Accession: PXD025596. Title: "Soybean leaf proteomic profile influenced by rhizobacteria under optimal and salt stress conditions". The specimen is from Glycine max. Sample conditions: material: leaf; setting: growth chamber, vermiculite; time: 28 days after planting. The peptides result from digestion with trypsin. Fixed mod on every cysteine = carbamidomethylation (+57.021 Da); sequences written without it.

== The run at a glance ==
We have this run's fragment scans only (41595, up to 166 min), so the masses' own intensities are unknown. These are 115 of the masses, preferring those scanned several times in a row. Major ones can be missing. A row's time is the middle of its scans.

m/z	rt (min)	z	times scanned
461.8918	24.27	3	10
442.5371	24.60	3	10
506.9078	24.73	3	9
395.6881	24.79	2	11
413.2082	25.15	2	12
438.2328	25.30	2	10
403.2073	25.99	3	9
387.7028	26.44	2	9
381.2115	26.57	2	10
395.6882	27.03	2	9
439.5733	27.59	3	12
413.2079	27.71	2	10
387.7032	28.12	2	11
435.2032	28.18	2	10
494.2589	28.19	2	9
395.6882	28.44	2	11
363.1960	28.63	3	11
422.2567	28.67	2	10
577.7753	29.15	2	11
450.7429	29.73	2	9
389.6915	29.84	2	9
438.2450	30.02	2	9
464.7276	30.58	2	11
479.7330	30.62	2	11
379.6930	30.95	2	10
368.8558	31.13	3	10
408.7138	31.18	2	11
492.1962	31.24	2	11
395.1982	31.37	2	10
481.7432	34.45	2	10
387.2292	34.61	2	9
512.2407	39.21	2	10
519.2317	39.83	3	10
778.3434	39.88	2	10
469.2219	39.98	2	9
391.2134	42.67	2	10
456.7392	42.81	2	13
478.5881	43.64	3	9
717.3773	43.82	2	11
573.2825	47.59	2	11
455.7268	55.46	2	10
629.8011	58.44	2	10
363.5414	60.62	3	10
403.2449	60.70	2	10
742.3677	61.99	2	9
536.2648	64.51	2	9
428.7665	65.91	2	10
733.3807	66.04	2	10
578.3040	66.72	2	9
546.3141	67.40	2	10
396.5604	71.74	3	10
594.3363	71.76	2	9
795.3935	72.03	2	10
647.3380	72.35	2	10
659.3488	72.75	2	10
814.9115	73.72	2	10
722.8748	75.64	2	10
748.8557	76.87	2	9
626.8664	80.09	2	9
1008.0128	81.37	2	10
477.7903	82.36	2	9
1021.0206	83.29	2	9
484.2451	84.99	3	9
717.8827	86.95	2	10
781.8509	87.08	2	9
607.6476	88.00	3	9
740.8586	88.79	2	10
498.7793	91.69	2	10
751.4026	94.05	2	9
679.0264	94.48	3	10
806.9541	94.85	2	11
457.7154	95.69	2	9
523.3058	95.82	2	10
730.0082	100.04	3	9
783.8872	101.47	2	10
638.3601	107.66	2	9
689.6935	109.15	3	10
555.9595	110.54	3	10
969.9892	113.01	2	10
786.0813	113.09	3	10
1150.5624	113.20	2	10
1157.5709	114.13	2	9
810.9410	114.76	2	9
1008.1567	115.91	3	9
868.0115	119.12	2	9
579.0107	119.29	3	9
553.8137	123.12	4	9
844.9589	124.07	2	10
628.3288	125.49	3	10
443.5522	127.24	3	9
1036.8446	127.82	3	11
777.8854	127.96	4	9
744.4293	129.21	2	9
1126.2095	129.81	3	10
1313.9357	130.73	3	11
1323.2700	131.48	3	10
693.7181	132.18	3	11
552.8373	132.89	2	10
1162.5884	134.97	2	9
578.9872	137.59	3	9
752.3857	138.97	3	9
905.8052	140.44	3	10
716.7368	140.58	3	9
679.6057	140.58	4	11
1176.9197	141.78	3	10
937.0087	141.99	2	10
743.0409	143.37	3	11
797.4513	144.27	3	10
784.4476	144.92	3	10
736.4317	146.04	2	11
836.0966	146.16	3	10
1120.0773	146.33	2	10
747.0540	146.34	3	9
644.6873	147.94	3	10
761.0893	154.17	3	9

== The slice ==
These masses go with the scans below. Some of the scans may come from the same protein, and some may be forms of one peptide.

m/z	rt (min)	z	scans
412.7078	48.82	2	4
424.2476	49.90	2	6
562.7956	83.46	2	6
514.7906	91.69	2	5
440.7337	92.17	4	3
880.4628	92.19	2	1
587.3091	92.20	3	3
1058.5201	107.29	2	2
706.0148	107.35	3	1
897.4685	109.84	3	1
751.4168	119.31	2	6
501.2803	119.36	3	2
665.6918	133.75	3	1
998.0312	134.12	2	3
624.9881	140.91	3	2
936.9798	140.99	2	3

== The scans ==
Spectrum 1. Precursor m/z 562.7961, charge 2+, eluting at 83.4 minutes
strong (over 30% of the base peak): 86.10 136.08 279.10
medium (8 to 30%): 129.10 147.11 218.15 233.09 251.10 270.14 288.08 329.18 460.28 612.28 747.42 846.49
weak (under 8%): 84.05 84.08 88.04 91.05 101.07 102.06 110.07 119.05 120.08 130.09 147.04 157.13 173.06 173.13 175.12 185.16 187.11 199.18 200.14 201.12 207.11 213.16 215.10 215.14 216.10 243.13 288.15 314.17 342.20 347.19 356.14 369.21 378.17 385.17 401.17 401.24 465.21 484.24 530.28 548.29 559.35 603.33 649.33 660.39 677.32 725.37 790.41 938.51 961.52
Peaks accounted for: 147.11 = y1; 218.15 = y2; 347.19 = y3; 460.28 = y4; 559.35 = y5; 660.39 = y6; 747.42 = y7; 846.49 = y8; 961.52 = y9; 279.10 = b2; 129.10 = y1-H2O; 130.09 = y1-NH3; 200.14 = y2-H2O; 201.12 = y2-NH3; 329.18 = y3-H2O; 251.10 = a2; 185.16 = int VL-CO; 187.11 = int VS; 213.16 = int VL; 215.10 = int DV; 215.14 = int LE-CO; 243.13 = int LE; 270.14 = int VST-H2O; 288.15 = int VST; 342.20 = int VLE; 401.24 = int STVL; 84.05 = Imm-E-H2O; 84.08 = Imm-K-NH3; 86.10 = Imm-L/I; 88.04 = Imm-D; 102.06 = Imm-E; 136.08 = Imm-Y
What it could be:
1) YDVSTVLEAK (99%)
Source protein: Granule-bound starch synthase 1, chloroplastic/amyloplastic (LOC100817424, I1MKC8)

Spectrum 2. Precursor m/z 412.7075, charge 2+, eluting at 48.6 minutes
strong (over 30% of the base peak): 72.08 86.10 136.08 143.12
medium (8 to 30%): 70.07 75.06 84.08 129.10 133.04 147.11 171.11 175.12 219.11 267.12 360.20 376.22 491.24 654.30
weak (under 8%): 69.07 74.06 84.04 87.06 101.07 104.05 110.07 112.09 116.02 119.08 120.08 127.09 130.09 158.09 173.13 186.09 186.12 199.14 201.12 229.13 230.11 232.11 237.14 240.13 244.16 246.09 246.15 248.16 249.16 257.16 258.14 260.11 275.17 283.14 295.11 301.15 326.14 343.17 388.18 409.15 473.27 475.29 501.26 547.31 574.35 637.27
Peaks accounted for: 175.12 = y1; 246.15 = y2; 360.20 = y3; 491.24 = y4; 654.30 = y5; 171.11 = b2; 158.09 = y1-NH3; 229.13 = y2-NH3; 343.17 = y3-NH3; 637.27 = y5-NH3; 143.12 = a2; 186.09 = int NA; 246.09 = int MN; 267.12 = int YM-CO; 295.11 = int YM; 409.15 = int YMN; 86.10 = Imm-L/I; 87.06 = Imm-N; 104.05 = Imm-M; 112.09 = Imm-R-NH3; 136.08 = Imm-Y
What it could be:
1) GIYMNAR (98%)
Source protein: Granule-bound starch synthase 1, chloroplastic/amyloplastic (LOC100817424, I1MKC8)
Apparently also in the isolation window: GKDSICVVTQK (3+), giving 147.11 = y1; 186.12 = b2; 275.17 = y2; 301.15 = b3; 376.22 = y3; 388.18 = b4; 475.29 = y4; 501.26 = b5; 574.35 = y5

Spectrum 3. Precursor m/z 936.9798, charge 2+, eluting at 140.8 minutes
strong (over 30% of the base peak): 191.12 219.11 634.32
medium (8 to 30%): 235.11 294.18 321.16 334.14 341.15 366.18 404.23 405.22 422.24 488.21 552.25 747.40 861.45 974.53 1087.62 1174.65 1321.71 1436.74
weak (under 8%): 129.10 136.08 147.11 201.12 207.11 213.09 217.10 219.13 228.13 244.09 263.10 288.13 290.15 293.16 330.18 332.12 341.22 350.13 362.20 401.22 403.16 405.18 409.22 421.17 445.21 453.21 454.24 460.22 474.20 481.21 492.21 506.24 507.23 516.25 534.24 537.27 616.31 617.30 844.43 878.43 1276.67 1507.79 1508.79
Peaks accounted for: 147.11 = y1; 294.18 = y2; 422.24 = y3; 537.27 = y4; 634.32 = y5; 747.40 = y6; 861.45 = y7; 974.53 = y8; 1087.62 = y9; 1174.65 = y10; 1321.71 = y11; 1436.74 = y12; 1507.79 = y13; 219.11 = b2; 366.18 = b3; 552.25 = b5; 129.10 = y1-H2O; 404.23 = y3-H2O; 405.22 = y3-NH3; 616.31 = y5-H2O; 617.30 = y5-NH3; 844.43 = y7-NH3; 534.24 = b5-H2O; 191.12 = a2; 201.12 = int SL; 207.11 = int FS-CO; 213.09 = int PD; 217.10 = int FS-H2O; 228.13 = int LN; 235.11 = int FS; 244.09 = int DQ; 263.10 = int DF; 290.15 = int AFA; 332.12 = int DFS-H2O; 334.14 = int FAD; 341.15 = int PDQ; 341.22 = int LLN; 350.13 = int DFS; 405.18 = int AFAD; 421.17 = int ADFS; 481.21 = int FADF; 488.21 = int PDQF; 1508.79 = y13 M+1
What it could be:
1) FAFADFSLLNLPDQFK (99%)
Source protein: Granule-bound starch synthase 1, chloroplastic/amyloplastic (LOC100817424, I1MKC8)

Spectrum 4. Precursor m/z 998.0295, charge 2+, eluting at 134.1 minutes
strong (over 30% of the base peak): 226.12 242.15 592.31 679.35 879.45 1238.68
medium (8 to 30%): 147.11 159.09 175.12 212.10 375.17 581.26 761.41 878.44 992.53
Peaks accounted for: 147.11 = y1; 592.31 = y5; 679.35 = y6; 879.45 = y8; 992.53 = y9; 1238.68 = y11; 242.15 = b3; 212.10 = int PN; 375.17 = int PNY; 159.09 = Imm-W
What it could be:
1) AGLIESWFVITVSPNYAK (90%)
Source protein: Granule-bound starch synthase 1, chloroplastic/amyloplastic (LOC100817424, I1MKC8)

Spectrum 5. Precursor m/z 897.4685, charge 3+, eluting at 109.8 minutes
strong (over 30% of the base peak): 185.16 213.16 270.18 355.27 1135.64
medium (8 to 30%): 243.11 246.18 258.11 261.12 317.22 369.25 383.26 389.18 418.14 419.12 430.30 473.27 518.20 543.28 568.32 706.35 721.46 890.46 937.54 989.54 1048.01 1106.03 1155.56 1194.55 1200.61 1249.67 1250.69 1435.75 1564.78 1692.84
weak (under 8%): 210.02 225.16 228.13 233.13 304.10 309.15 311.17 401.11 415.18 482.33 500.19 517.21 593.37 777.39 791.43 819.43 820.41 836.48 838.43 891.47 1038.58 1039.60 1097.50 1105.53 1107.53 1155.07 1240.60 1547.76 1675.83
Peaks accounted for: 246.18 = y2; 317.22 = y3; 430.30 = y4; 593.37 = y5; 721.46 = y6; 836.48 = y7; 937.54 = y8; 1038.58 = y9; 1135.64 = y10; 568.32 = y10++; 1249.67 = y11; 1435.75 = y12; 1564.78 = y13; 1692.84 = y14; 1048.01 = y18++; 213.16 = b2; 270.18 = b3; 383.26 = b4; 482.33 = b5; 1547.76 = y13-NH3; 1675.83 = y14-NH3; 838.43 = y14-NH3++; 185.16 = a2; 355.27 = a4; 891.47 = prec-H2O+++; 228.13 = int VQ; 258.11 = int QE; 304.10 = int GMD; 369.25 = int VGIV; 415.18 = int PTTD; 418.14 = int NGMD; 543.28 = int PTTDK
What it could be:
1) LVGIVNGMDVQEWNPTTDKYIAVK (99%)
Source protein: Granule-bound starch synthase 1, chloroplastic/amyloplastic (LOC100817424, I1MKC8)

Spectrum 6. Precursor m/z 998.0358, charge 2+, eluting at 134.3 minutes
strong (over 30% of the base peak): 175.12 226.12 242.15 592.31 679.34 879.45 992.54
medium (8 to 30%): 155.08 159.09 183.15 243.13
Same precursor as scan 4 and at about the same time. The peaks in common include that scan's b3, y5, y6, y8 and y9.
Peaks accounted for: 592.31 = y5; 679.34 = y6; 879.45 = y8; 992.54 = y9; 242.15 = b3; 159.09 = Imm-W
What it could be:
1) AGLIESWFVITVSPNYAK (90%)
Source protein: Granule-bound starch synthase 1, chloroplastic/amyloplastic (LOC100817424, I1MKC8)

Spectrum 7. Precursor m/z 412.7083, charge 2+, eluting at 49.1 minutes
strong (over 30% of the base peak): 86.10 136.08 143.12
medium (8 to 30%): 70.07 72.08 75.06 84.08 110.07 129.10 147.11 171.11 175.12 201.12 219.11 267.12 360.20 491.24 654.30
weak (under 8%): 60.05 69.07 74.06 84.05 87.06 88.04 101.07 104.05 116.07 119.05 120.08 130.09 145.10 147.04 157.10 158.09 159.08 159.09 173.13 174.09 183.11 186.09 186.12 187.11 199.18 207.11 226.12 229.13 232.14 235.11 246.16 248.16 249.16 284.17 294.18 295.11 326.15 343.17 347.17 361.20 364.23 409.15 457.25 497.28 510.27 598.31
The same precursor as scan 2 and at about the same time. Shared peaks include that scan's b2, y1, y2, y3, y4 and y5.
Peaks accounted for: 175.12 = y1; 246.16 = y2; 360.20 = y3; 491.24 = y4; 654.30 = y5; 171.11 = b2; 158.09 = y1-NH3; 229.13 = y2-NH3; 343.17 = y3-NH3; 143.12 = a2; 186.09 = int NA; 267.12 = int YM-CO; 295.11 = int YM; 409.15 = int YMN; 86.10 = Imm-L/I; 87.06 = Imm-N; 104.05 = Imm-M; 136.08 = Imm-Y
What it could be:
1) GIYMNAR (98%)
Source protein: Granule-bound starch synthase 1, chloroplastic/amyloplastic (LOC100817424, I1MKC8)

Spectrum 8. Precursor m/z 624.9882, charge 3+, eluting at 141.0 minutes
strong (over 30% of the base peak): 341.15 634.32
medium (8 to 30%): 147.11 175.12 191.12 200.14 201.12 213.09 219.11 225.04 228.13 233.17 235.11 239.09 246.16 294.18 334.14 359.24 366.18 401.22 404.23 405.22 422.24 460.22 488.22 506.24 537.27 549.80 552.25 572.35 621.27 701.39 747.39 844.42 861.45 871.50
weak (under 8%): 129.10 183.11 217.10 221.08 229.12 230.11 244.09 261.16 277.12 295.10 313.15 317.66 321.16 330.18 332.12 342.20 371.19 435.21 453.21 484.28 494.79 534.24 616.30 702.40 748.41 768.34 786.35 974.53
The same neutral mass as scan 3, in a different charge state and at about the same time. Recurring here: that scan's y1, y2, y3, y4, y5, y6, y7 and y8.
Peaks accounted for: 147.11 = y1; 294.18 = y2; 422.24 = y3; 537.27 = y4; 634.32 = y5; 317.66 = y5++; 747.39 = y6; 861.45 = y7; 974.53 = y8; 219.11 = b2; 366.18 = b3; 552.25 = b5; 786.35 = b7; 129.10 = y1-H2O; 404.23 = y3-H2O; 405.22 = y3-NH3; 616.30 = y5-H2O; 844.42 = y7-NH3; 534.24 = b5-H2O; 768.34 = b7-H2O; 191.12 = a2; 183.11 = int SL-H2O; 200.14 = int LN-CO; 201.12 = int SL; 213.09 = int PD; 217.10 = int FS-H2O; 228.13 = int LN; 235.11 = int FS; 244.09 = int DQ; 334.14 = int FAD; 341.15 = int PDQ; 488.22 = int PDQF
What it could be:
1) FAFADFSLLNLPDQFK (99%)
Source protein: Granule-bound starch synthase 1, chloroplastic/amyloplastic (LOC100817424, I1MKC8)
Apparently also in the isolation window: AALDLIFEEGLENVIAR (3+), giving 175.12 = y1; 246.16 = y2; 359.24 = y3; 371.19 = b4; 572.35 = y5; 701.39 = y6; 871.50 = y8

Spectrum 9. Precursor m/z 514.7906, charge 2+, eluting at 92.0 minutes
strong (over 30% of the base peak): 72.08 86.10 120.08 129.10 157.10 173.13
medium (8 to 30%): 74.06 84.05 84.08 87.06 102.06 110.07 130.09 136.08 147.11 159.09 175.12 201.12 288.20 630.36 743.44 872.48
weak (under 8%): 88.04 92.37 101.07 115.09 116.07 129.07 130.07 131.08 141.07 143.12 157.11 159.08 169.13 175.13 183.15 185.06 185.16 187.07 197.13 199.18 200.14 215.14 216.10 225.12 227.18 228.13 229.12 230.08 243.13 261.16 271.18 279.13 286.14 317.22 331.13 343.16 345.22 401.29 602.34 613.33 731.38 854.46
Peaks accounted for: 175.12 = y1; 288.20 = y2; 401.29 = y3; 630.36 = y5; 743.44 = y6; 872.48 = y7; 157.10 = b2; 286.14 = b3; 854.46 = b8; 157.11 = y1-H2O; 271.18 = y2-NH3; 613.33 = y5-NH3; 129.10 = a2; 199.18 = int IL-CO; 200.14 = int NI-CO; 201.12 = int VE-CO; 215.14 = int EL-CO; 225.12 = int EL-H2O; 227.18 = int IL; 228.13 = int NI; 229.12 = int VE; 230.08 = int DN; 243.13 = int EL; 343.16 = int LDN; 72.08 = Imm-V; 84.05 = Imm-E-H2O; 86.10 = Imm-L/I; 87.06 = Imm-N; 88.04 = Imm-D; 102.06 = Imm-E
What it could be:
1) GVELDNILR (50%)
2) GVELDNIIR (50%)
Source protein: Granule-bound starch synthase 1, chloroplastic/amyloplastic (LOC100817424, I1MKC8)

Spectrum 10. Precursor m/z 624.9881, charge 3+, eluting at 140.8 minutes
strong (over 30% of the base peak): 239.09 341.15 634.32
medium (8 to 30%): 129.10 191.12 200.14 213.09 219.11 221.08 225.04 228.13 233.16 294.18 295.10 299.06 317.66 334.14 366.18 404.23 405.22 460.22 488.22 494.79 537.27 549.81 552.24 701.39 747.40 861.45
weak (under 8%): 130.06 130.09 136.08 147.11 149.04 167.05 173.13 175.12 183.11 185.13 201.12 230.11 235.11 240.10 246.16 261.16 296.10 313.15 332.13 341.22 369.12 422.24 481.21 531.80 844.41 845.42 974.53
The same precursor as scan 8 and at about the same time. Shared peaks include that scan's y2, y3, y4, y5, y5++, y6, y7 and y8.
Peaks accounted for: 147.11 = y1; 294.18 = y2; 422.24 = y3; 537.27 = y4; 634.32 = y5; 317.66 = y5++; 747.40 = y6; 861.45 = y7; 974.53 = y8; 219.11 = b2; 366.18 = b3; 552.24 = b5; 129.10 = y1-H2O; 130.09 = y1-NH3; 404.23 = y3-H2O; 405.22 = y3-NH3; 844.41 = y7-NH3; 191.12 = a2; 334.14 = int FAD; 341.15 = int PDQ; 341.22 = int LLN; 481.21 = int FADF; 488.22 = int PDQF; 845.42 = y7-NH3 M+1
What it could be:
1) FAFADFSLLNLPDQFK (99%)
Source protein: Granule-bound starch synthase 1, chloroplastic/amyloplastic (LOC100817424, I1MKC8)

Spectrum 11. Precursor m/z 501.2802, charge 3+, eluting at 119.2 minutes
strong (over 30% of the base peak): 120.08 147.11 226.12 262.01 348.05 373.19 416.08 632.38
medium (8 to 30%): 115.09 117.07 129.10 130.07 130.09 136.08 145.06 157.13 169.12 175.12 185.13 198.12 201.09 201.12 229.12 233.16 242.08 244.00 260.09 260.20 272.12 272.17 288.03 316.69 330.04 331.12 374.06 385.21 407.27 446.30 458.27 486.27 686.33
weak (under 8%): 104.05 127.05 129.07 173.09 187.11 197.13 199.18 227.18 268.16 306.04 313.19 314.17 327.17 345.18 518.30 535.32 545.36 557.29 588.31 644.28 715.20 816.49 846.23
Peaks accounted for: 147.11 = y1; 260.20 = y2; 407.27 = y3; 535.32 = y4; 268.16 = y4++; 632.38 = y5; 316.69 = y5++; 816.49 = y7; 145.06 = b2; 260.09 = b3; 557.29 = b6; 686.33 = b7; 129.10 = y1-H2O; 130.09 = y1-NH3; 518.30 = y4-NH3; 127.05 = b2-H2O; 242.08 = b3-H2O; 117.07 = a2; 272.12 = int AEA; 314.17 = int LAE; 373.19 = int PQF; 385.21 = int LAEA; 486.27 = int IPQF; 120.08 = Imm-F
What it could be:
1) GSDILAEAIPQFIK (99%)
Source protein: Granule-bound starch synthase 1, chloroplastic/amyloplastic (LOC100817424, I1MKC8)

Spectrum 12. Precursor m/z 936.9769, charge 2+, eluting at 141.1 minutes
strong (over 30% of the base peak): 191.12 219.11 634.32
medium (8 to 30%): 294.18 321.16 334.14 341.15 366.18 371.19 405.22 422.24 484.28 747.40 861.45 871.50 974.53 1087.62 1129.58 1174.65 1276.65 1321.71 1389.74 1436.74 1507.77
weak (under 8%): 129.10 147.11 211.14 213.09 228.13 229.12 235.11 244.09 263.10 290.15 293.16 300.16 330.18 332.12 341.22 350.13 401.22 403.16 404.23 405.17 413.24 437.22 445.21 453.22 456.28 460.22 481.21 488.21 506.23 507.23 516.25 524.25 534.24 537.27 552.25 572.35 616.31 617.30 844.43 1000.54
The same neutral mass as scan 10, at another charge and at about the same time. Recurring here: scan 10's y1, y2, y3, y4, y5, y6, y7 and y8.
Peaks accounted for: 147.11 = y1; 294.18 = y2; 422.24 = y3; 537.27 = y4; 634.32 = y5; 747.40 = y6; 861.45 = y7; 974.53 = y8; 1087.62 = y9; 1174.65 = y10; 1321.71 = y11; 1436.74 = y12; 1507.77 = y13; 219.11 = b2; 366.18 = b3; 552.25 = b5; 129.10 = y1-H2O; 404.23 = y3-H2O; 616.31 = y5-H2O; 617.30 = y5-NH3; 844.43 = y7-NH3; 534.24 = b5-H2O; 191.12 = a2; 524.25 = a5; 211.14 = int LP; 213.09 = int PD; 228.13 = int LN; 235.11 = int FS; 244.09 = int DQ; 263.10 = int DF; 290.15 = int AFA; 332.12 = int DFS-H2O; 334.14 = int FAD; 341.15 = int PDQ; 341.22 = int LLN; 350.13 = int DFS; 405.17 = int AFAD; 481.21 = int FADF; 488.21 = int PDQF
What it could be:
1) FAFADFSLLNLPDQFK (99%)
Source protein: Granule-bound starch synthase 1, chloroplastic/amyloplastic (LOC100817424, I1MKC8)
Apparently also in the isolation window: AALDLIFEEGLENVIAR (2+), giving 371.19 = b4; 484.28 = b5; 572.35 = y5; 871.50 = y8; 1000.54 = y9; 1129.58 = y10; 1276.65 = y11; 1389.74 = y12

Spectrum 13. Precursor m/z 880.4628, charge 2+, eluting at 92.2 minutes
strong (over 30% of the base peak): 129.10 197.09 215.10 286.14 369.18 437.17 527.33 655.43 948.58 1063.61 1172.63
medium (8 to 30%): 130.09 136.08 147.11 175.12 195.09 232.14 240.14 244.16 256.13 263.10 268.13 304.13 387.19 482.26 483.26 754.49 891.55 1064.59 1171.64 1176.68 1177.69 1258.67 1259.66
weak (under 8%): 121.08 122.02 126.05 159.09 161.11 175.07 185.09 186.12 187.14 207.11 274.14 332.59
Peaks accounted for: 175.12 = y1; 232.14 = y2; 527.33 = y5; 655.43 = y6; 754.49 = y7; 891.55 = y8; 948.58 = y9; 1176.68 = y11; 175.07 = b2; 437.17 = b4; 304.13 = b3-H2O; 195.09 = int GH; 263.10 = int FD; 286.14 = int IDG
What it could be:
1) SSFDFIDGHVKPVVGR (99%)
Source protein: Granule-bound starch synthase 1, chloroplastic/amyloplastic (LOC100817424, I1MKC8)

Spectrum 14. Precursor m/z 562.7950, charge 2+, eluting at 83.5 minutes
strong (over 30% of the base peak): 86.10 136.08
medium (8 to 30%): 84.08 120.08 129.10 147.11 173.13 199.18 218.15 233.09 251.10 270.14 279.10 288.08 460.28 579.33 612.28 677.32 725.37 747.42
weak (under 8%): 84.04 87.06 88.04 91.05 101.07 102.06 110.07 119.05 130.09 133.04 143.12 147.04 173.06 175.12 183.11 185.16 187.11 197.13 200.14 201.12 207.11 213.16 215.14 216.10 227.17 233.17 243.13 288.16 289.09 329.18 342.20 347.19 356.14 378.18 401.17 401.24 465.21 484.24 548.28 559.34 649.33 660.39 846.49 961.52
Same precursor as scan 1 and at about the same time. The peaks in common include that scan's y2, y3, y4, y5, y6, y7, y8 and y9.
Peaks accounted for: 147.11 = y1; 218.15 = y2; 347.19 = y3; 460.28 = y4; 559.34 = y5; 660.39 = y6; 747.42 = y7; 846.49 = y8; 961.52 = y9; 279.10 = b2; 129.10 = y1-H2O; 130.09 = y1-NH3; 200.14 = y2-H2O; 201.12 = y2-NH3; 329.18 = y3-H2O; 251.10 = a2; 185.16 = int VL-CO; 187.11 = int VS; 213.16 = int VL; 215.14 = int LE-CO; 243.13 = int LE; 270.14 = int VST-H2O; 288.16 = int VST; 342.20 = int VLE; 401.24 = int STVL; 84.04 = Imm-E-H2O; 84.08 = Imm-K-NH3; 86.10 = Imm-L/I; 88.04 = Imm-D; 102.06 = Imm-E; 136.08 = Imm-Y
What it could be:
1) YDVSTVLEAK (99%)
Source protein: Granule-bound starch synthase 1, chloroplastic/amyloplastic (LOC100817424, I1MKC8)

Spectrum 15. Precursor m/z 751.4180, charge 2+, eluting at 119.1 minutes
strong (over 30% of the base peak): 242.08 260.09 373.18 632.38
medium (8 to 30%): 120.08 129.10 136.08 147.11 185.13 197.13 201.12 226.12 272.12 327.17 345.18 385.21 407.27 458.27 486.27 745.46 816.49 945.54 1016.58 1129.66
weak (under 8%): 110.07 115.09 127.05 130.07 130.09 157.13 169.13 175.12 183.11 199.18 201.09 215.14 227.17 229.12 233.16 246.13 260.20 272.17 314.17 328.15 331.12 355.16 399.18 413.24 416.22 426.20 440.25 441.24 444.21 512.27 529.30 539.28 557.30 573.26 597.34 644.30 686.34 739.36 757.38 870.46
Same neutral mass as scan 11, at another charge and at about the same time. The peaks in common include that scan's b3, b6, y1, y2, y3, y5 and y7.
Peaks accounted for: 147.11 = y1; 260.20 = y2; 407.27 = y3; 632.38 = y5; 745.46 = y6; 816.49 = y7; 945.54 = y8; 1016.58 = y9; 1129.66 = y10; 260.09 = b3; 557.30 = b6; 757.38 = b8; 870.46 = b9; 129.10 = y1-H2O; 130.09 = y1-NH3; 127.05 = b2-H2O; 242.08 = b3-H2O; 355.16 = b4-H2O; 539.28 = b6-H2O; 739.36 = b8-H2O; 529.30 = a6; 157.13 = int LA-CO; 185.13 = int LA; 199.18 = int IL-CO; 201.09 = int AE; 201.12 = int DI-CO; 226.12 = int PQ; 227.17 = int IL; 229.12 = int DI; 272.12 = int AEA; 314.17 = int LAE; 385.21 = int LAEA; 413.24 = int DILA; 486.27 = int IPQF; 120.08 = Imm-F
What it could be:
1) GSDILAEAIPQFIK (99%)
Source protein: Granule-bound starch synthase 1, chloroplastic/amyloplastic (LOC100817424, I1MKC8)

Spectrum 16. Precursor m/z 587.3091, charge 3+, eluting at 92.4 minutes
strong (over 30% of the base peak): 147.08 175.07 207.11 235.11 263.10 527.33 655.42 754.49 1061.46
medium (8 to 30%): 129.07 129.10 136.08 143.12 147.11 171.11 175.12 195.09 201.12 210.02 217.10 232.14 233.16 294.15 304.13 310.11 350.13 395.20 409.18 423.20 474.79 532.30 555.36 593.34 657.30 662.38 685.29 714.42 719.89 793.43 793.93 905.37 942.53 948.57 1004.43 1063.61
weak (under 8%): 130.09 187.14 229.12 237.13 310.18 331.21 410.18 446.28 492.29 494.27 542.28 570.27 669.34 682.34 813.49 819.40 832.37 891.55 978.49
The same neutral mass as scan 13, at another charge and at about the same time. Shared peaks include that scan's b2, y1, y2, y5, y6, y7, y8 and y9.
Peaks accounted for: 175.12 = y1; 232.14 = y2; 331.21 = y3; 527.33 = y5; 655.42 = y6; 754.49 = y7; 891.55 = y8; 446.28 = y8++; 948.57 = y9; 474.79 = y9++; 1063.61 = y10; 532.30 = y10++; 662.38 = y12++; 719.89 = y13++; 793.43 = y14++; 175.07 = b2; 304.13 = b3-H2O; 147.08 = a2; 195.09 = int GH; 201.12 = int ID-CO; 207.11 = int SF-CO; 217.10 = int SF-H2O; 229.12 = int ID; 235.11 = int SF; 237.13 = int HV; 263.10 = int FD; 294.15 = int GHV; 310.11 = int DGH; 350.13 = int SFD; 409.18 = int DGHV; 423.20 = int IDGH; 793.93 = y14++ M+1
What it could be:
1) SSFDFIDGHVKPVVGR (99%)
Source protein: Granule-bound starch synthase 1, chloroplastic/amyloplastic (LOC100817424, I1MKC8)

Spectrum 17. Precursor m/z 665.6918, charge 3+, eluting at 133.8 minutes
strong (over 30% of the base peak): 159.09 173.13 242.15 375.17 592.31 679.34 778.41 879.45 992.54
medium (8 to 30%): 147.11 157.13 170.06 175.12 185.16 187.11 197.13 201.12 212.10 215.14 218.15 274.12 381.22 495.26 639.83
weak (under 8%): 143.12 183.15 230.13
Same neutral mass as scan 6, in a different charge state. The peaks in common include that scan's b3, y5, y6, y8 and y9.
Peaks accounted for: 147.11 = y1; 218.15 = y2; 381.22 = y3; 495.26 = y4; 592.31 = y5; 679.34 = y6; 778.41 = y7; 879.45 = y8; 992.54 = y9; 242.15 = b3; 201.12 = y2-NH3; 187.11 = int VS; 197.13 = int IT-H2O; 212.10 = int PN; 215.14 = int IT; 274.12 = int SW; 375.17 = int PNY; 159.09 = Imm-W
What it could be:
1) AGLIESWFVITVSPNYAK (99%)
Source protein: Granule-bound starch synthase 1, chloroplastic/amyloplastic (LOC100817424, I1MKC8)

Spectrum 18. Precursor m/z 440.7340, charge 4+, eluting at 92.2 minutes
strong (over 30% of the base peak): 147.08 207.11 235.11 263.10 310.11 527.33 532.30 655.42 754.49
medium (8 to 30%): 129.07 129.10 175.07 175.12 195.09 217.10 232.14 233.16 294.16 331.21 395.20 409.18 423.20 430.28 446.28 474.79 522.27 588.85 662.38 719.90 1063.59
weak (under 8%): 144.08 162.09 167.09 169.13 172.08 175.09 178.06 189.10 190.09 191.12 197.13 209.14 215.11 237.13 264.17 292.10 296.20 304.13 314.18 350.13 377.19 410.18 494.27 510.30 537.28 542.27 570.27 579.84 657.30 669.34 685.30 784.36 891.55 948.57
Same neutral mass as scan 16, in a different charge state and at about the same time. The peaks in common include scan 16's y8, y8++, y9, y9++, y10, y10++, y12++ and y13++.
Peaks accounted for: 175.12 = y1; 232.14 = y2; 331.21 = y3; 430.28 = y4; 527.33 = y5; 264.17 = y5++; 655.42 = y6; 754.49 = y7; 891.55 = y8; 446.28 = y8++; 948.57 = y9; 474.79 = y9++; 1063.59 = y10; 532.30 = y10++; 588.85 = y11++; 662.38 = y12++; 719.90 = y13++; 175.07 = b2; 215.11 = y2-NH3; 314.18 = y3-NH3; 510.30 = y5-NH3; 579.84 = y11-H2O++; 304.13 = b3-H2O; 147.08 = a2; 167.09 = int GH-CO; 169.13 = int PV-CO; 195.09 = int GH; 197.13 = int PV; 207.11 = int SF-CO; 209.14 = int HV-CO; 217.10 = int SF-H2O; 235.11 = int SF; 237.13 = int HV; 263.10 = int FD; 294.16 = int GHV; 296.20 = int PVV; 310.11 = int DGH; 350.13 = int SFD; 409.18 = int DGHV; 423.20 = int IDGH
What it could be:
1) SSFDFIDGHVKPVVGR (99%)
Source protein: Granule-bound starch synthase 1, chloroplastic/amyloplastic (LOC100817424, I1MKC8)

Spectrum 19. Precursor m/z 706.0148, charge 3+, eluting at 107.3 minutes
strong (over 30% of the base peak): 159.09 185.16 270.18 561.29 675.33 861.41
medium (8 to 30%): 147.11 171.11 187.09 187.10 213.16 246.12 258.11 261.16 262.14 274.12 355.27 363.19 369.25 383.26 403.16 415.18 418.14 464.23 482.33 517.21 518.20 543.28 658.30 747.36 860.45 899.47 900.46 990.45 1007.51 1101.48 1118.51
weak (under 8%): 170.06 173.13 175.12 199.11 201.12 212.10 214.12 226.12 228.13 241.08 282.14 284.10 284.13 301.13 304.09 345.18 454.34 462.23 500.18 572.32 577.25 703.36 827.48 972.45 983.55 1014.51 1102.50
Compared with scan 5, the neutral mass is about 574.36 Da lighter. The peaks in common include that scan's b2, b3, b4 and b5. Shifted by that mass: scan 5's y8 to 363.19 (y3 here), y9 to 464.23 (y4 here), y10 to 561.29 (y5 here), y12 to 861.41 (y7 here).
Peaks accounted for: 147.11 = y1; 262.14 = y2; 363.19 = y3; 464.23 = y4; 561.29 = y5; 675.33 = y6; 861.41 = y7; 990.45 = y8; 1118.51 = y9; 213.16 = b2; 270.18 = b3; 383.26 = b4; 482.33 = b5; 899.47 = b9; 345.18 = y3-H2O; 543.28 = y5-H2O; 658.30 = y6-NH3; 972.45 = y8-H2O; 1101.48 = y9-NH3; 185.16 = a2; 355.27 = a4; 454.34 = a5; 171.11 = int GI; 199.11 = int PT; 212.10 = int NP; 214.12 = int VN; 228.13 = int VQ; 258.11 = int QE; 301.13 = int WN; 304.09 = int GMD; 369.25 = int VGIV; 403.16 = int GMDV; 415.18 = int PTTD; 418.14 = int NGMD; 159.09 = Imm-W
What it could be:
1) LVGIVNGMDVQEWNPTTDK (99%)
Source protein: Granule-bound starch synthase 1, chloroplastic/amyloplastic (LOC100817424, I1MKC8)

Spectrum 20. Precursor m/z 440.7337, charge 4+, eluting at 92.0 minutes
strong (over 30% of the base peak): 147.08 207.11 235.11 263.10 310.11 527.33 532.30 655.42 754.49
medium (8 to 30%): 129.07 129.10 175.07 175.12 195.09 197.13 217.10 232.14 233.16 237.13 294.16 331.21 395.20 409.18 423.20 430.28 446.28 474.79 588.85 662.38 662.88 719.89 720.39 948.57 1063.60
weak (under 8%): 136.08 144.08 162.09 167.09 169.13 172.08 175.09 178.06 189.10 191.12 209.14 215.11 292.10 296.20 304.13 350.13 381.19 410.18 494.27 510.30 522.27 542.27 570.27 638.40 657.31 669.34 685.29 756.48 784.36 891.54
The same neutral mass as scan 16, in a different charge state and at about the same time. The peaks in common include scan 16's y8, y8++, y9, y9++, y10, y10++, y12++ and y13++.
Peaks accounted for: 175.12 = y1; 232.14 = y2; 331.21 = y3; 430.28 = y4; 527.33 = y5; 655.42 = y6; 754.49 = y7; 891.54 = y8; 446.28 = y8++; 948.57 = y9; 474.79 = y9++; 1063.60 = y10; 532.30 = y10++; 588.85 = y11++; 662.38 = y12++; 719.89 = y13++; 175.07 = b2; 215.11 = y2-NH3; 510.30 = y5-NH3; 638.40 = y6-NH3; 304.13 = b3-H2O; 657.31 = b12-NH3++; 147.08 = a2; 167.09 = int GH-CO; 169.13 = int PV-CO; 195.09 = int GH; 197.13 = int PV; 207.11 = int SF-CO; 209.14 = int HV-CO; 217.10 = int SF-H2O; 235.11 = int SF; 237.13 = int HV; 263.10 = int FD; 294.16 = int GHV; 296.20 = int PVV; 310.11 = int DGH; 350.13 = int SFD; 409.18 = int DGHV; 423.20 = int IDGH; 662.88 = y12++ M+1; 720.39 = y13++ M+1
What it could be:
1) SSFDFIDGHVKPVVGR (99%)
Source protein: Granule-bound starch synthase 1, chloroplastic/amyloplastic (LOC100817424, I1MKC8)

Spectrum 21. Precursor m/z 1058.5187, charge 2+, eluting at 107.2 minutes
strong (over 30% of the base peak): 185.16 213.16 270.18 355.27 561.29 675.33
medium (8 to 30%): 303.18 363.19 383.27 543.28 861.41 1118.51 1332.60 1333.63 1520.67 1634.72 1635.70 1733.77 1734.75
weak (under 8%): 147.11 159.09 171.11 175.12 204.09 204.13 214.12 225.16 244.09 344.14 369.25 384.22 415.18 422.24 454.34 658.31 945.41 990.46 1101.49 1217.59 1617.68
The same neutral mass as scan 19, at another charge and at about the same time. Shared peaks include that scan's b4, y1, y3, y5, y6, y7, y8 and y9.
Peaks accounted for: 147.11 = y1; 363.19 = y3; 561.29 = y5; 675.33 = y6; 861.41 = y7; 990.46 = y8; 1118.51 = y9; 1217.59 = y10; 1332.60 = y11; 1520.67 = y13; 1634.72 = y14; 1733.77 = y15; 213.16 = b2; 270.18 = b3; 383.27 = b4; 543.28 = y5-H2O; 658.31 = y6-NH3; 1101.49 = y9-NH3; 1617.68 = y14-NH3; 185.16 = a2; 355.27 = a4; 171.11 = int GI; 214.12 = int VN; 369.25 = int VGIV; 415.18 = int PTTD; 159.09 = Imm-W
What it could be:
1) LVGIVNGMDVQEWNPTTDK (99%)
Source protein: Granule-bound starch synthase 1, chloroplastic/amyloplastic (LOC100817424, I1MKC8)

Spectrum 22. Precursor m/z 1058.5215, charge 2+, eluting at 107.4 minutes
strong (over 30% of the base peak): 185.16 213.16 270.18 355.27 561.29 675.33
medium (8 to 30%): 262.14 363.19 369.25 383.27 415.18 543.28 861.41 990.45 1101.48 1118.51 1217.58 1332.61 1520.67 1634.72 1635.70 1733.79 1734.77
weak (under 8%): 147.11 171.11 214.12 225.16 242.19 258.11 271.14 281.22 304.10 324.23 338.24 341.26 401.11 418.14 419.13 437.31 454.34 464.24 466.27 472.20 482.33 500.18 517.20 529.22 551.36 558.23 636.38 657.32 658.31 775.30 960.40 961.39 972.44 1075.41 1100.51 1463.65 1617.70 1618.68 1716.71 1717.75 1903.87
The same precursor as scan 21 and at about the same time. Shared peaks include that scan's y7, y8, y9, y10, y11, y13, y14 and y15.
Peaks accounted for: 147.11 = y1; 262.14 = y2; 363.19 = y3; 464.24 = y4; 561.29 = y5; 675.33 = y6; 861.41 = y7; 990.45 = y8; 1118.51 = y9; 1217.58 = y10; 1332.61 = y11; 1463.65 = y12; 1520.67 = y13; 1634.72 = y14; 1733.79 = y15; 1903.87 = y17; 213.16 = b2; 270.18 = b3; 383.27 = b4; 482.33 = b5; 543.28 = y5-H2O; 657.32 = y6-H2O; 658.31 = y6-NH3; 972.44 = y8-H2O; 1100.51 = y9-H2O; 1101.48 = y9-NH3; 1617.70 = y14-NH3; 636.38 = b7-NH3; 185.16 = a2; 242.19 = a3; 355.27 = a4; 454.34 = a5; 171.11 = int GI; 214.12 = int VN; 258.11 = int QE; 271.14 = int VNG; 304.10 = int GMD; 369.25 = int VGIV; 415.18 = int PTTD; 418.14 = int NGMD; 472.20 = int DVQE; 558.23 = int QEWN
What it could be:
1) LVGIVNGMDVQEWNPTTDK (99%)
Source protein: Granule-bound starch synthase 1, chloroplastic/amyloplastic (LOC100817424, I1MKC8)

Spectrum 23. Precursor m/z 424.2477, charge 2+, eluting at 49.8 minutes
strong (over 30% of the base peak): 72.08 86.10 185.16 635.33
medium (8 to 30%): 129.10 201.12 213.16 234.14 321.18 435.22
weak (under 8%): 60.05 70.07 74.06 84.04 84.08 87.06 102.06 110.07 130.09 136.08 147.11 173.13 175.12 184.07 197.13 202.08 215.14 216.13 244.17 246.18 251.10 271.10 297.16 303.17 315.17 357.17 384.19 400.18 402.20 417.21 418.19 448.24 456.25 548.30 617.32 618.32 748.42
Peaks accounted for: 147.11 = y1; 234.14 = y2; 321.18 = y3; 435.22 = y4; 548.30 = y5; 635.33 = y6; 748.42 = y7; 213.16 = b2; 129.10 = y1-H2O; 130.09 = y1-NH3; 216.13 = y2-H2O; 303.17 = y3-H2O; 417.21 = y4-H2O; 418.19 = y4-NH3; 617.32 = y6-H2O; 185.16 = a2; 173.13 = int LS-CO; 184.07 = int NS-H2O; 201.12 = int LS; 202.08 = int NS; 297.16 = int SLN-H2O; 315.17 = int SLN; 402.20 = int SLNS; 60.05 = Imm-S; 72.08 = Imm-V; 84.08 = Imm-K-NH3; 86.10 = Imm-L/I; 87.06 = Imm-N
What it could be:
1) VLSLNSSK (99%)
Source protein: Granule-bound starch synthase 1, chloroplastic/amyloplastic (LOC100817424, I1MKC8)

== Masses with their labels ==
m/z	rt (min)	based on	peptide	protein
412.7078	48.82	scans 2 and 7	GIYMNAR	Granule-bound starch synthase 1, chloroplastic/amyloplastic (I1MKC8)
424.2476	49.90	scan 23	VLSLNSSK	Granule-bound starch synthase 1, chloroplastic/amyloplastic (I1MKC8)
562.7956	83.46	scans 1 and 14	YDVSTVLEAK	Granule-bound starch synthase 1, chloroplastic/amyloplastic (I1MKC8)
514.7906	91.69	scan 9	GVELDNILR (I or L uncertain)	Granule-bound starch synthase 1, chloroplastic/amyloplastic (I1MKC8)
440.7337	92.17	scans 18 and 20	SSFDFIDGHVKPVVGR	Granule-bound starch synthase 1, chloroplastic/amyloplastic (I1MKC8)
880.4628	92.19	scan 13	SSFDFIDGHVKPVVGR	Granule-bound starch synthase 1, chloroplastic/amyloplastic (I1MKC8)
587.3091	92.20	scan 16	SSFDFIDGHVKPVVGR	Granule-bound starch synthase 1, chloroplastic/amyloplastic (I1MKC8)
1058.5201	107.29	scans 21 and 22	LVGIVNGMDVQEWNPTTDK	Granule-bound starch synthase 1, chloroplastic/amyloplastic (I1MKC8)
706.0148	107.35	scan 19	LVGIVNGMDVQEWNPTTDK	Granule-bound starch synthase 1, chloroplastic/amyloplastic (I1MKC8)
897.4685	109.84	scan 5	LVGIVNGMDVQEWNPTTDKYIAVK	Granule-bound starch synthase 1, chloroplastic/amyloplastic (I1MKC8)
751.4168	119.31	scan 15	GSDILAEAIPQFIK	Granule-bound starch synthase 1, chloroplastic/amyloplastic (I1MKC8)
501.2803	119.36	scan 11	GSDILAEAIPQFIK	Granule-bound starch synthase 1, chloroplastic/amyloplastic (I1MKC8)
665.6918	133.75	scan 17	AGLIESWFVITVSPNYAK	Granule-bound starch synthase 1, chloroplastic/amyloplastic (I1MKC8)
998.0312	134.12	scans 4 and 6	AGLIESWFVITVSPNYAK	Granule-bound starch synthase 1, chloroplastic/amyloplastic (I1MKC8)
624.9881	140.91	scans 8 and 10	FAFADFSLLNLPDQFK	Granule-bound starch synthase 1, chloroplastic/amyloplastic (I1MKC8)
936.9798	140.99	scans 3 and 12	FAFADFSLLNLPDQFK	Granule-bound starch synthase 1, chloroplastic/amyloplastic (I1MKC8)

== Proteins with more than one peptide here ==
- Scans 1, 2, 3, 4, 5, 6, 7, 8, 9, 10, 11, 12, 13, 14, 15, 16, 17, 18, 19, 20, 21, 22 and 23: 10 peptides of Granule-bound starch synthase 1, chloroplastic/amyloplastic (LOC100817424, I1MKC8). These scans cover residues 217-224, 258-264, 278-309, 316-333, 342-350, 358-391 and 424-437 of its 619 residues.